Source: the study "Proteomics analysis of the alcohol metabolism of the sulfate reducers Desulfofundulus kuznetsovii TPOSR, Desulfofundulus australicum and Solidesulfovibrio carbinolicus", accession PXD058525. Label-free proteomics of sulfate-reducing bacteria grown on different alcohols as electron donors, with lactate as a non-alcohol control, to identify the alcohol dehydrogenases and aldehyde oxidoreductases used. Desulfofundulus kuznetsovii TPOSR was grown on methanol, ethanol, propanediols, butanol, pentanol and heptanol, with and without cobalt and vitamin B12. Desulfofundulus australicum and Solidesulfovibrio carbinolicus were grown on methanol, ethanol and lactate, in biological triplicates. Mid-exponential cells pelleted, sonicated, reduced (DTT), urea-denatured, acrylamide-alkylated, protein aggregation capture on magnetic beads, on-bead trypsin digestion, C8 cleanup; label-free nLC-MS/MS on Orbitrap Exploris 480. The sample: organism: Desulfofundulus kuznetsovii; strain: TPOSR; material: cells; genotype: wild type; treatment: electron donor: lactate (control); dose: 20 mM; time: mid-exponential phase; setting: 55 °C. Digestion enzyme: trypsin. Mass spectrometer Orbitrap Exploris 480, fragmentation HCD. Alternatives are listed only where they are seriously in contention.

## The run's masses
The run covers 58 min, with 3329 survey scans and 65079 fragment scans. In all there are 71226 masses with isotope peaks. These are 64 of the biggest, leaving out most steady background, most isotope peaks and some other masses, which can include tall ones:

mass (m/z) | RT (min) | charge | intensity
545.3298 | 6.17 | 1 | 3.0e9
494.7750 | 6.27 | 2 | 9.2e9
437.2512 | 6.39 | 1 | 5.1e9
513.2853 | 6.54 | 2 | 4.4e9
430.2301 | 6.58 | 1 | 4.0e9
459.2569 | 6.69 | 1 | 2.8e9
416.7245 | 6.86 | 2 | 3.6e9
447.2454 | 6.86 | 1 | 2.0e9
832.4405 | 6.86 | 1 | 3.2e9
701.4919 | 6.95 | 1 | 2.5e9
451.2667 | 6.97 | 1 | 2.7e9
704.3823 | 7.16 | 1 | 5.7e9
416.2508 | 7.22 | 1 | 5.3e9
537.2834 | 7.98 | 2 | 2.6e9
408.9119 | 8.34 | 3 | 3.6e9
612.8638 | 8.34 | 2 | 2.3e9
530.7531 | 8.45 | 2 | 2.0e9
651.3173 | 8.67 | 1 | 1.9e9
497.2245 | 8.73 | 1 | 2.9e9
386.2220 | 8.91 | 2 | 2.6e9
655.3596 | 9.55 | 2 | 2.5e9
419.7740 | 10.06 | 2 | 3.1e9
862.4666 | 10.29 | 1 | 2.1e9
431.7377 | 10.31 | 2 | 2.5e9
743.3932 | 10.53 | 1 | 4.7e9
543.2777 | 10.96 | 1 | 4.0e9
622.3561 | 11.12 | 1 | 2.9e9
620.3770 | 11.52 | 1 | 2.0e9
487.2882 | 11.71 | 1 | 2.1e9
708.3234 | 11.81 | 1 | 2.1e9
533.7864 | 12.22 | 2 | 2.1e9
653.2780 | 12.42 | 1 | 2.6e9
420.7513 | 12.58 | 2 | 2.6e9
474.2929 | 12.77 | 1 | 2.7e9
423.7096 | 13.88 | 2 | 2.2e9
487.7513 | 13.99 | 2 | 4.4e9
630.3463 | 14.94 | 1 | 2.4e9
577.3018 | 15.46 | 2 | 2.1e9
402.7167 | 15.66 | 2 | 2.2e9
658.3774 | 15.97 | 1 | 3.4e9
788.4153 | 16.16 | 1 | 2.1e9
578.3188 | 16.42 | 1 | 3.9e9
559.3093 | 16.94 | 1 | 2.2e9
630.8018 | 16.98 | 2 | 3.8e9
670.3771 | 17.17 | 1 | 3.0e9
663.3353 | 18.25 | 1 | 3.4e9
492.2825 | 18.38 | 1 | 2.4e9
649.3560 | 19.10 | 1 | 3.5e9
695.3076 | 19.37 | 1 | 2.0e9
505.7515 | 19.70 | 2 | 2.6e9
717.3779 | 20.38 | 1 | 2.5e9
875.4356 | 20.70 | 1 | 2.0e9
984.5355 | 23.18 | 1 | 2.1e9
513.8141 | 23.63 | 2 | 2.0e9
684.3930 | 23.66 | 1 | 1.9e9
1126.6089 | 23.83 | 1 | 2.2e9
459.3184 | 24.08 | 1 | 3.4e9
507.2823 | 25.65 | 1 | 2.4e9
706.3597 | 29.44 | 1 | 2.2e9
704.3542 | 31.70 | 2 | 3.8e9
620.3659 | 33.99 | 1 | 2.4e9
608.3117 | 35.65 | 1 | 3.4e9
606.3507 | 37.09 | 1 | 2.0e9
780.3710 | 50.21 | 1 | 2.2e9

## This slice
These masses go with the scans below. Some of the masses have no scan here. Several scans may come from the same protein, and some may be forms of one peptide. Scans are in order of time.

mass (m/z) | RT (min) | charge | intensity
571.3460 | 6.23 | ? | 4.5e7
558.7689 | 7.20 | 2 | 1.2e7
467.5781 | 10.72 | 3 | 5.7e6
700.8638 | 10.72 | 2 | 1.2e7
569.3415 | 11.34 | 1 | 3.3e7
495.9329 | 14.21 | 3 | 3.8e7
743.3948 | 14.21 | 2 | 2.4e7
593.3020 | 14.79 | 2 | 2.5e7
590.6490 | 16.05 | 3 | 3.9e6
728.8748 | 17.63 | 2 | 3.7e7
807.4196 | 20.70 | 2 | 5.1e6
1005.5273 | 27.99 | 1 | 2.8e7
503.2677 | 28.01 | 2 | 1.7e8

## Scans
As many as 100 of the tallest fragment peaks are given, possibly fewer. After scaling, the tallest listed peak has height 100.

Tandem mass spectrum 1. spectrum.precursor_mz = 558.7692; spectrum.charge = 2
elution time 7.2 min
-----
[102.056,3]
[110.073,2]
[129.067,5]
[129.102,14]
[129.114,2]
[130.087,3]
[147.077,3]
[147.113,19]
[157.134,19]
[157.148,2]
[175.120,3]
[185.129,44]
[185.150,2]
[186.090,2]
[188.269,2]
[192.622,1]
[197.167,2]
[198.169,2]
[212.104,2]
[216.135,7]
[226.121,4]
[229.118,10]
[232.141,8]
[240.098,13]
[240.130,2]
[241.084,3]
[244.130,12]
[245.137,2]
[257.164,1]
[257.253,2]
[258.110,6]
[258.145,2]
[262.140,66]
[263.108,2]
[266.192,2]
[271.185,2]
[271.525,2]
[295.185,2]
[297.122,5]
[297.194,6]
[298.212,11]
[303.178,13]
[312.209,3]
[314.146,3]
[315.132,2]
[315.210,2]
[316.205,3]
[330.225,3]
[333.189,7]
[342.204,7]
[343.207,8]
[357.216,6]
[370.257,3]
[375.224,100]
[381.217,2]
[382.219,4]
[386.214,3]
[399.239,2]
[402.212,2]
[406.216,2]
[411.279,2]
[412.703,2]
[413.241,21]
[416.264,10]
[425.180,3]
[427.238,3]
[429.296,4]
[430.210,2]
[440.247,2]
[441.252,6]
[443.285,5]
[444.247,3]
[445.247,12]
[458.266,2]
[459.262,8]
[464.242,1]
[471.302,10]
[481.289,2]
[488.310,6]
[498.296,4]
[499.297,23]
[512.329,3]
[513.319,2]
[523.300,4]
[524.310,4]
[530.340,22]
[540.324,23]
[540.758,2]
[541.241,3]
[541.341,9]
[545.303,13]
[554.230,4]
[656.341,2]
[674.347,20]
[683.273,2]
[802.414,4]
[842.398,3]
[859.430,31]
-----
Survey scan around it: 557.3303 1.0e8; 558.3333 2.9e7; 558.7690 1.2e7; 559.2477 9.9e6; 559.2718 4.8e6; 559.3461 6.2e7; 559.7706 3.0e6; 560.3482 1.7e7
Peptide: EQGQEELAGR
ID confidence: almost certain
Source protein: Chromosome partition protein Smc (SAMN02745219_02459, A0A1M6IZG0, Desulfofundulus thermosubterraneus)
Fragment assignments:
- a1, 102.056
- Imm-R, 129.114
- y1, 175.120
- y2, 232.141
- b2-H2O, 240.098
- b2-NH3, 241.084
- b2, 258.110
- b3-H2O, 297.122
- y3, 303.178
- int(QGQ), 314.146
- b3, 315.132
- y4-NH3, 399.239
- y4, 416.264
- b4-H2O, 425.180
- y5, 545.303
- b5-H2O, 554.230
- y6-H2O, 656.341
- y6, 674.347
- b6-H2O, 683.273
- y7, 802.414
- y8-NH3, 842.398
- y8, 859.430

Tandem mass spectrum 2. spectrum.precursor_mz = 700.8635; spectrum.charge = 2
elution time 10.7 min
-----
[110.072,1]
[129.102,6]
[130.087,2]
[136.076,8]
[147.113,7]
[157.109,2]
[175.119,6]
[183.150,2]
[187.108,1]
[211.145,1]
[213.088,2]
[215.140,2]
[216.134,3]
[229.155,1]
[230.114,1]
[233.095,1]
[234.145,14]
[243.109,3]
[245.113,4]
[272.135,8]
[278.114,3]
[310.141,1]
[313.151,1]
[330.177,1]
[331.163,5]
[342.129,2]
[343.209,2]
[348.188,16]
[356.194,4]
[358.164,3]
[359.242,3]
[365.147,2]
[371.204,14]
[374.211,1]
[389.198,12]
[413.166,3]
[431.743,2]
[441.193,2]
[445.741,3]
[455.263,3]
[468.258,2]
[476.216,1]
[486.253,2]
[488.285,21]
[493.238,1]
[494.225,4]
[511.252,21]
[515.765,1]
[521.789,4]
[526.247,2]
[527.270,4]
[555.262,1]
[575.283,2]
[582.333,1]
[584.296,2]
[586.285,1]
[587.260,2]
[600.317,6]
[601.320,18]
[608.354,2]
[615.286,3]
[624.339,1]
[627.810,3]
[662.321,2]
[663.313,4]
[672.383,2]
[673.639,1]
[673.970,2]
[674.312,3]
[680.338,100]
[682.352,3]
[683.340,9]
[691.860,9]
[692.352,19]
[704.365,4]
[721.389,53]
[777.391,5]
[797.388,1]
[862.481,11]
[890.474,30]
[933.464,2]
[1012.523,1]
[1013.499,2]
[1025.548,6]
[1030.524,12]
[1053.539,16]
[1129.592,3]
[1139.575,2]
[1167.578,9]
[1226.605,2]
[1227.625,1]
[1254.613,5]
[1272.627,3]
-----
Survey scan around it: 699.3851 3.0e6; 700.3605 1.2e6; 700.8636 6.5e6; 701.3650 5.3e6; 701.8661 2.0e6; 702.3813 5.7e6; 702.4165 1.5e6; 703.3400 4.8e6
Peptide: RDVPPDPIYNSK
ID confidence: almost certain
Source protein: Small ribosomal subunit protein uS7 (rpsG, A0A1M6LYQ8, Desulfofundulus thermosubterraneus)
Fragment assignments:
- y1-H2O, 129.102
- y1-NH3, 130.087
- Imm-Y, 136.076
- y1, 147.113
- int(PI-CO), 183.150
- int(PI), 211.145
- int(PD), 213.088
- y2-H2O, 216.134
- y2, 234.145
- b2, 272.135
- int(YN), 278.114
- int(PPD), 310.141
- y3-H2O, 330.177
- y3-NH3, 331.163
- a3, 343.209
- y3, 348.188
- int(YNS), 365.147
- b3, 371.204
- int(PIY), 374.211
- b7^2, 389.198
- b8^2, 445.741
- b4, 468.258
- y4-H2O, 493.238
- y4-NH3, 494.225
- y4, 511.252
- y9^2, 515.765
- b9^2, 527.270
- int(PIYNS), 575.283
- b10^2, 584.296
- int(PDPIY), 586.285
- y5, 624.339
- b11^2, 627.810
- b6-H2O, 662.321
- b6-NH3, 663.313
- b6, 680.338
- int(PPDPIY), 683.340
- parent-H2O^2, 691.860
- parent-NH3^2, 692.352
- y6-NH3, 704.365
- y6, 721.389
- b7, 777.391
- a8, 862.481
- b8, 890.474
- y8, 933.464
- y9-NH3, 1013.499
- a9, 1025.548
- y9, 1030.524
- b9, 1053.539
- y10, 1129.592
- b10, 1167.578
- y11-H2O, 1226.605
- b11, 1254.613

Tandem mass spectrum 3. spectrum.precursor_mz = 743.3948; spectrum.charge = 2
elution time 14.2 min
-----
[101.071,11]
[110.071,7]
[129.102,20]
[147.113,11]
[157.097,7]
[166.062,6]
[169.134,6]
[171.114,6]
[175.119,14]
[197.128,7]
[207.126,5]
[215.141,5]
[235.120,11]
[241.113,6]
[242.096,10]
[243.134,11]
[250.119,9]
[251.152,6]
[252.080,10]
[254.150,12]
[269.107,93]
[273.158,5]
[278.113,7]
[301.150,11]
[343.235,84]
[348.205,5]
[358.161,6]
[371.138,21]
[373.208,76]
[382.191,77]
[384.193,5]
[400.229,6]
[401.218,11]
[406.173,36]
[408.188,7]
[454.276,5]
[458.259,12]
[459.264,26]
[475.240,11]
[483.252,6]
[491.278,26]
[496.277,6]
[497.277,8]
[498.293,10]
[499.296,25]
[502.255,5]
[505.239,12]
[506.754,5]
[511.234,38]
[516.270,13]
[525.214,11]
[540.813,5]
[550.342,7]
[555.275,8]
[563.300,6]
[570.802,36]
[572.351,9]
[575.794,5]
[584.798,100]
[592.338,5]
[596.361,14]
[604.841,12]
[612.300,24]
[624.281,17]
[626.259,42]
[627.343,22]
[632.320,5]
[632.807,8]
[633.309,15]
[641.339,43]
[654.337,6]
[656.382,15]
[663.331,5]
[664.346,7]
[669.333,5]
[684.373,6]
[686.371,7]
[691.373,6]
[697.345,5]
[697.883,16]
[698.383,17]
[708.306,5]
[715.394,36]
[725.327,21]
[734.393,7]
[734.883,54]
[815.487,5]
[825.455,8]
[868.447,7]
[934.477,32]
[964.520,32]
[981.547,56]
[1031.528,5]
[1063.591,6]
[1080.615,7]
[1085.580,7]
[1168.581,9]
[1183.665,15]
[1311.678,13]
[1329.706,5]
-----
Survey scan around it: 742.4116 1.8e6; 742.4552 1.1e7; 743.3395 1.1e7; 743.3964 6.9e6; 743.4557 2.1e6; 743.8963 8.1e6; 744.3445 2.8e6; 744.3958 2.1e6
Peptide: NYQVPVEVRPER
ID confidence: almost certain
Source protein: Small ribosomal subunit protein uS7 (rpsG, A0A1M6LYQ8, Desulfofundulus thermosubterraneus)
Fragment assignments:
- Imm-Q, 101.071
- y1, 175.119
- a2, 250.119
- b2, 278.113
- y3-NH3, 384.193
- y3, 401.218
- b3, 406.173
- y8^2, 491.278
- b4, 505.239
- y9^2, 540.813
- y10^2, 604.841
- y5, 656.382
- y11^2, 686.371
- parent-H2O^2, 734.393
- parent-NH3^2, 734.883
- y8-NH3, 964.520
- y8, 981.547
- y9-NH3, 1063.591
- y9, 1080.615
- b9, 1085.580
- b11, 1311.678

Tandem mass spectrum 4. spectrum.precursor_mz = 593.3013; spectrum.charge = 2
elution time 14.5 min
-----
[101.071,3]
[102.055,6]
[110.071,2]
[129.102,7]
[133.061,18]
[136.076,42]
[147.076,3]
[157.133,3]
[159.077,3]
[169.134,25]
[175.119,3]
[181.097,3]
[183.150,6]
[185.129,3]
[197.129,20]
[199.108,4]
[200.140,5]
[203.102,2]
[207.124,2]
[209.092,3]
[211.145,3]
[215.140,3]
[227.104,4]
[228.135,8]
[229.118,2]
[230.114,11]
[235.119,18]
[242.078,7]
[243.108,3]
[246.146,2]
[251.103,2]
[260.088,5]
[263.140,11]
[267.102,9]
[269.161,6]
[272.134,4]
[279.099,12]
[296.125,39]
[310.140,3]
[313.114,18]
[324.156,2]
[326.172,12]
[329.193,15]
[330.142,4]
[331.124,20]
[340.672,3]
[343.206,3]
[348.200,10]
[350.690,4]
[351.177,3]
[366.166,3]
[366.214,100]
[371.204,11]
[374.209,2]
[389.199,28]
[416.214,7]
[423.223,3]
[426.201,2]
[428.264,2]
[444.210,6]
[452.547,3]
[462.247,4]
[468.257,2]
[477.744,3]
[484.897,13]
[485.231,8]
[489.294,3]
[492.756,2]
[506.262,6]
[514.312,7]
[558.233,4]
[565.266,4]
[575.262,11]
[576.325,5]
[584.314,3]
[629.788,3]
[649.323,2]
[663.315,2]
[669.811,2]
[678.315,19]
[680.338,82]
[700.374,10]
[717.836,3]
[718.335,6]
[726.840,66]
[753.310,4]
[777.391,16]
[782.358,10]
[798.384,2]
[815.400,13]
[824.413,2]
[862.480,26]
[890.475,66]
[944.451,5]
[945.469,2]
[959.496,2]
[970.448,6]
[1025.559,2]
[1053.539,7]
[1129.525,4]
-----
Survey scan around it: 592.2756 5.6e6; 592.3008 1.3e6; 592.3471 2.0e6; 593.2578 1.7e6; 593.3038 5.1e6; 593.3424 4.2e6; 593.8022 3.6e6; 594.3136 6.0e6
Against scan 2, this peptide measures about 215.12 Da lighter. Recurring here: scan 2's b2, b3, b4, b6, b7, b7^2, b8 and b9. Shifted by that mass: that scan's y3 to 133.061 (y1 here), y4 to 296.125 (y2 here), y6 to 506.262 (y4 here), y8 to 718.335 (y6 here), y9 to 815.400 (y7 here).
Peptide: RDVPPDPIYN
ID confidence: almost certain
Source protein: Small ribosomal subunit protein uS7 (rpsG, A0A1M6LYQ8, Desulfofundulus thermosubterraneus)
Fragment assignments:
- y1, 133.061
- Imm-Y, 136.076
- b2, 272.134
- y2-NH3, 279.099
- y2, 296.125
- int(PPD), 310.140
- int(DPI), 326.172
- b6^2, 340.672
- a3, 343.206
- b3, 371.204
- int(PIY), 374.209
- b7^2, 389.199
- int(PDPI), 423.223
- b4, 468.257
- y4, 506.262
- b6-NH3, 663.315
- b6, 680.338
- y6, 718.335
- b7, 777.391
- y7, 815.400
- a8, 862.480
- b8, 890.475
- b9, 1053.539

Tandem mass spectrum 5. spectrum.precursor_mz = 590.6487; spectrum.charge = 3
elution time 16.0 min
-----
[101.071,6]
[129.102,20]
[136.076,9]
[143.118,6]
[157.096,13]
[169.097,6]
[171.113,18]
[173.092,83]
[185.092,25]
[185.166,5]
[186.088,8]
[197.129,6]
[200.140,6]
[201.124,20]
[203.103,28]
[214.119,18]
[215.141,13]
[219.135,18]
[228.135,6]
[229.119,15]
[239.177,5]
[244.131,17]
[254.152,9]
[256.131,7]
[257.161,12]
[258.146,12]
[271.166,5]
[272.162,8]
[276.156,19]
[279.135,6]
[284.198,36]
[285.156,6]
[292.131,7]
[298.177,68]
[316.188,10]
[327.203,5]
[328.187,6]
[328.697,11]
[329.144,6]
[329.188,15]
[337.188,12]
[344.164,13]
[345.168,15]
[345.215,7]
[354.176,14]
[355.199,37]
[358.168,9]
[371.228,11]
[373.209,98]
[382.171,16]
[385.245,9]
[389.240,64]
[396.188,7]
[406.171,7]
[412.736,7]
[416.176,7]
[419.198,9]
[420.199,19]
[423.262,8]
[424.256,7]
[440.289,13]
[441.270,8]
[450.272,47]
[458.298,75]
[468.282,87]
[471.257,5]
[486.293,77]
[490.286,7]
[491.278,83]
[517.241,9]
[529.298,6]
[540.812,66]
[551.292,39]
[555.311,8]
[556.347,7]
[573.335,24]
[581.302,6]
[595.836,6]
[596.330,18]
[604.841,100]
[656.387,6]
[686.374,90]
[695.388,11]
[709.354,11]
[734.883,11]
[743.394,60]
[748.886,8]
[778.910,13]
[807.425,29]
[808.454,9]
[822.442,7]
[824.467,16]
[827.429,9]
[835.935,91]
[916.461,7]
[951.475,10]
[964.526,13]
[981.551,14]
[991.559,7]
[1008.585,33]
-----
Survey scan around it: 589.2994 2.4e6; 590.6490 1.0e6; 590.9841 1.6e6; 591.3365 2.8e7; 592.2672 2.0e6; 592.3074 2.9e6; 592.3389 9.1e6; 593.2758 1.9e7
Compared with scan 3, the neutral mass is about 284.15 Da heavier. Recurring here: scan 3's y5, y8, y8^2, y9^2, y10^2 and y11^2.
Peptide: VGGANYQVPVEVRPER
ID confidence: almost certain
Source protein: Small ribosomal subunit protein uS7 (rpsG, A0A1M6LYQ8, Desulfofundulus thermosubterraneus)
Fragment assignments:
- Imm-Q, 101.071
- a2, 129.102
- Imm-Y, 136.076
- b2, 157.096
- int(GGA), 186.088
- b3, 214.119
- a4, 257.161
- b4, 285.156
- int(VEV), 328.187
- y5^2, 328.697
- b5-NH3, 382.171
- int(NYQ), 406.171
- int(QVPV), 424.256
- y8^2, 491.278
- y9^2, 540.812
- y10-H2O^2, 595.836
- y10-NH3^2, 596.330
- y10^2, 604.841
- y5, 656.387
- y11^2, 686.374
- y12-NH3^2, 734.883
- y12^2, 743.394
- y13^2, 778.910
- y14^2, 807.425
- y15-NH3^2, 827.429
- y15^2, 835.935
- y8-NH3, 964.526
- y8, 981.551

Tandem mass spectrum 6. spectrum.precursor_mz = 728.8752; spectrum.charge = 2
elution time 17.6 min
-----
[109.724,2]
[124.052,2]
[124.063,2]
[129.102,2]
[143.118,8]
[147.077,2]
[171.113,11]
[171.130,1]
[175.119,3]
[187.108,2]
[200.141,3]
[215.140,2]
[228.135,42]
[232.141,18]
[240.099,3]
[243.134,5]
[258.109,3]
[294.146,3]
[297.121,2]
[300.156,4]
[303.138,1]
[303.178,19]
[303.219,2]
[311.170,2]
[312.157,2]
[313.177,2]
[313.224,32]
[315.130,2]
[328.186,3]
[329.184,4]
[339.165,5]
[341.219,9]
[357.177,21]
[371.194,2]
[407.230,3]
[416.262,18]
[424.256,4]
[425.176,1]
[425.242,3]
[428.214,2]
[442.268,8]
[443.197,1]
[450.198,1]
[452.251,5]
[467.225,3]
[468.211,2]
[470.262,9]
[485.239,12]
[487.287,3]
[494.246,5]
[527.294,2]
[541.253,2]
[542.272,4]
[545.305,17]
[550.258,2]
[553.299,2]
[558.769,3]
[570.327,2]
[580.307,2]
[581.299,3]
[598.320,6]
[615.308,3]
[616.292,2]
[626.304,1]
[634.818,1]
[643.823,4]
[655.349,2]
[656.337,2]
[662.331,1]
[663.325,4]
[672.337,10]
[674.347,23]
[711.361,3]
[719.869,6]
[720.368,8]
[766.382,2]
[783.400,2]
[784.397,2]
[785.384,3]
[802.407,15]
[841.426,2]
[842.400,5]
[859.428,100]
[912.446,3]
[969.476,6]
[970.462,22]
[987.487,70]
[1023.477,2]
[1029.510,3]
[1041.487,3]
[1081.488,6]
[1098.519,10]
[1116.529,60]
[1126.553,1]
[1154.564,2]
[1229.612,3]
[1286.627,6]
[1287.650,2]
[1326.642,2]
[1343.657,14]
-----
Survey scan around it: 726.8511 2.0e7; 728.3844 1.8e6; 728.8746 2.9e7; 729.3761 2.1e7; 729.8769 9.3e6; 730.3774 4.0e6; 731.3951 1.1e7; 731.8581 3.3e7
Compared with scan 1, the neutral mass is about 340.21 Da heavier. Recurring here: that scan's y1, y2, y3, y4, y5, y6, y7 and y8. Moved by the same mass: scan 1's b2 to 598.320 (b6 here).
Peptide: IGGLEQGQEELAGR
ID confidence: almost certain
Source protein: Chromosome partition protein Smc (SAMN02745219_02459, A0A1M6IZG0, Desulfofundulus thermosubterraneus)
Fragment assignments:
- a2, 143.118
- b2, 171.113
- y1, 175.119
- a3, 200.141
- int(LE-CO), 215.140
- b3, 228.135
- y2, 232.141
- int(EQ-H2O), 240.099
- int(LE), 243.134
- int(EQ), 258.109
- int(EQG-H2O), 297.121
- int(GLE), 300.156
- y3, 303.178
- a4, 313.224
- int(EQG), 315.130
- b4, 341.219
- int(GGLE), 357.177
- int(LEQ), 371.194
- y4, 416.262
- int(GLEQ), 428.214
- a5, 442.268
- b5-H2O, 452.251
- b5, 470.262
- y9-H2O^2, 485.239
- y9^2, 494.246
- y5-H2O, 527.294
- y5, 545.305
- y10-NH3^2, 550.258
- y10^2, 558.769
- a6, 570.327
- b6-H2O, 580.307
- b6-NH3, 581.299
- b6, 598.320
- y11^2, 615.308
- y12-H2O^2, 634.818
- y12^2, 643.823
- y6-H2O, 656.337
- y13-H2O^2, 663.325
- y13^2, 672.337
- y6, 674.347
- parent-H2O^2, 719.869
- parent-NH3^2, 720.368
- b8-NH3, 766.382
- b8, 783.400
- y7-H2O, 784.397
- y7-NH3, 785.384
- y7, 802.407
- y8-H2O, 841.426
- y8-NH3, 842.400
- y8, 859.428
- b9, 912.446
- y9-H2O, 969.476
- y9-NH3, 970.462
- y9, 987.487
- b10-H2O, 1023.477
- b10, 1041.487
- y10-H2O, 1098.519
- y10, 1116.529
- b11, 1154.564
- y11, 1229.612
- y12, 1286.627
- y13-NH3, 1326.642
- y13, 1343.657

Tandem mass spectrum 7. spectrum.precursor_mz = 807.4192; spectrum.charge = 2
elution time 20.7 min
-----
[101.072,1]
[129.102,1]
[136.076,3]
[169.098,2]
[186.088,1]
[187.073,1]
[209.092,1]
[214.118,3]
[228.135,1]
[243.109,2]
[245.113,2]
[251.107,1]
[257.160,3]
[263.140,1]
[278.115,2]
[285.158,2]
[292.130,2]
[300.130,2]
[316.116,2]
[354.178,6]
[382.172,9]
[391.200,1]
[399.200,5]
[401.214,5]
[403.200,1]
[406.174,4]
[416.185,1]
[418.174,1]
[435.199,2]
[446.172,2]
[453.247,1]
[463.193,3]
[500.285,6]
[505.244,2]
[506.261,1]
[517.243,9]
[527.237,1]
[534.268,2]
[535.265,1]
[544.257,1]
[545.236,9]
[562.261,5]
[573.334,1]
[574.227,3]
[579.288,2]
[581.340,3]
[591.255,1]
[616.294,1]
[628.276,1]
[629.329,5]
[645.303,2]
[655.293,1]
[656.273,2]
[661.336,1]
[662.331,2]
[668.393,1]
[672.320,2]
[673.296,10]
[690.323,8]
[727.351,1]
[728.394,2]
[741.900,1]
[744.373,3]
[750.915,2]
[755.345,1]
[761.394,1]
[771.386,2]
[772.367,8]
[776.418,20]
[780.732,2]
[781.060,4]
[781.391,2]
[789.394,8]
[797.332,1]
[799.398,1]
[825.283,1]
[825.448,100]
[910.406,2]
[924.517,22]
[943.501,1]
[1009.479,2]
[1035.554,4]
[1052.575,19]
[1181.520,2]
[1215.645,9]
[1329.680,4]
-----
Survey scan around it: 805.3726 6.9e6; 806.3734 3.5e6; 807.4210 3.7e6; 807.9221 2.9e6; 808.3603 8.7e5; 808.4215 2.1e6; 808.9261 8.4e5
Relative to scan 5, the neutral mass is about 156.10 Da lighter. Recurring here: that scan's b3 and b4. Moved by the same mass: that scan's y5 to 500.285 (y4 here), y8 to 825.448 (y7 here).
Peptide: VGGANYQVPVEVRPE
ID confidence: almost certain
Source protein: Small ribosomal subunit protein uS7 (rpsG, A0A1M6LYQ8, Desulfofundulus thermosubterraneus)
Fragment assignments:
- Imm-Q, 101.072
- a2, 129.102
- Imm-Y, 136.076
- int(AN), 186.088
- b3, 214.118
- int(QV), 228.135
- int(GAN), 243.109
- y2, 245.113
- a4, 257.160
- int(NY), 278.115
- b4, 285.158
- int(YQ), 292.130
- int(GGAN), 300.130
- b5-NH3, 382.172
- int(YQV), 391.200
- b5, 399.200
- y3, 401.214
- int(NYQ), 406.174
- y4, 500.285
- int(NYQV), 505.244
- a6, 534.268
- b6-H2O, 544.257
- b6-NH3, 545.236
- b6, 562.261
- int(PVEVR), 581.340
- y5, 629.329
- a7, 662.331
- b7-H2O, 672.320
- b7-NH3, 673.296
- b7, 690.323
- y6, 728.394
- a8, 761.394
- b8-H2O, 771.386
- b8-NH3, 772.367
- b8, 789.394
- y7, 825.448
- y8, 924.517
- y9-NH3, 1035.554
- y9, 1052.575
- y10, 1215.645
- y11, 1329.680

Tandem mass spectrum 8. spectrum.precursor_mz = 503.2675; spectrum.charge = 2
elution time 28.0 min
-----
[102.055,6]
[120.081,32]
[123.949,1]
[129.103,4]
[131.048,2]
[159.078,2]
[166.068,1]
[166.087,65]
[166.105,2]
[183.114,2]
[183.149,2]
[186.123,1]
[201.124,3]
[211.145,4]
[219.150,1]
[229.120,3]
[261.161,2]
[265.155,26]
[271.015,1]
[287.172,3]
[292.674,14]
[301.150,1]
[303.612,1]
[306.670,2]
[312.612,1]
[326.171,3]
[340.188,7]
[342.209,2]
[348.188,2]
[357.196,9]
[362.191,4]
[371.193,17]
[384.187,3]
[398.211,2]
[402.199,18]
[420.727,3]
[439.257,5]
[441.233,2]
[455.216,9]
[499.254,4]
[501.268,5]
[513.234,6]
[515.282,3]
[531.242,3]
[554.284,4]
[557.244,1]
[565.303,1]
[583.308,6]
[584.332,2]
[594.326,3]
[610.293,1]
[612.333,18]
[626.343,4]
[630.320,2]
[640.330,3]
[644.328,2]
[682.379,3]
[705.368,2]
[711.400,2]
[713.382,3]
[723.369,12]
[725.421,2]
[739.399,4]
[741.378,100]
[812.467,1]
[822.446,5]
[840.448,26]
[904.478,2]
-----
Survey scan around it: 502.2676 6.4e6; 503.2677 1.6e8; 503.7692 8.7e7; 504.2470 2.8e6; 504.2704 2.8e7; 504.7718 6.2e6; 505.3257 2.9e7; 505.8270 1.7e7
Peptide: TGKDPLEVF
ID confidence: almost certain
Source protein: Small ribosomal subunit protein uS7 (rpsG, A0A1M6LYQ8, Desulfofundulus thermosubterraneus)
Fragment assignments:
- Imm-E, 102.055
- Imm-F, 120.081
- b2, 159.078
- y1, 166.087
- int(PL-CO), 183.149
- int(GK), 186.123
- int(EV-CO), 201.124
- int(PL), 211.145
- int(EV), 229.120
- y2, 265.155
- b3, 287.172
- int(GKD), 301.150
- b6^2, 306.670
- int(DPL), 326.171
- int(PLE), 340.188
- b7-H2O^2, 362.191
- b7^2, 371.193
- b4-H2O, 384.187
- b4, 402.199
- b8^2, 420.727
- int(PLEV), 439.257
- int(DPLE), 455.216
- b5, 499.254
- b6-H2O, 594.326
- b6, 612.333
- a7, 713.382
- b7-H2O, 723.369
- b7, 741.378
- b8, 840.448
- y8, 904.478

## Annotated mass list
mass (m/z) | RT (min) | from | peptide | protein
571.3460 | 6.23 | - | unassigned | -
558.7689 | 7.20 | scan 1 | EQGQEELAGR | Chromosome partition protein Smc (A0A1M6IZG0)
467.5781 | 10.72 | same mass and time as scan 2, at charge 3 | RDVPPDPIYNSK | rpsG
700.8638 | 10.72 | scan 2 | RDVPPDPIYNSK | rpsG
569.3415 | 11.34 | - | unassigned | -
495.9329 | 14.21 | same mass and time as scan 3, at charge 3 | NYQVPVEVRPER | rpsG
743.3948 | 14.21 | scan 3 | NYQVPVEVRPER | rpsG
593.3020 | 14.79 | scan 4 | RDVPPDPIYN | rpsG
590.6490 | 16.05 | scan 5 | VGGANYQVPVEVRPER | rpsG
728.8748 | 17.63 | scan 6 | IGGLEQGQEELAGR | Chromosome partition protein Smc (A0A1M6IZG0)
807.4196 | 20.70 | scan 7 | VGGANYQVPVEVRPE | rpsG
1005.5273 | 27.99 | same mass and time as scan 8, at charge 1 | TGKDPLEVF | rpsG
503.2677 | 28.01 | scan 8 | TGKDPLEVF | rpsG

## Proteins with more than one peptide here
- Scans 1 and 6: 2 peptides of Chromosome partition protein Smc (SAMN02745219_02459, A0A1M6IZG0, Desulfofundulus thermosubterraneus). These scans cover residues 34-47 of its 255 residues.
- Scans 2, 3, 4, 5, 7 and 8: 6 peptides of Small ribosomal subunit protein uS7 (rpsG, A0A1M6LYQ8, Desulfofundulus thermosubterraneus). These scans cover residues 10-21, 54-62 and 80-95 of its 156 residues.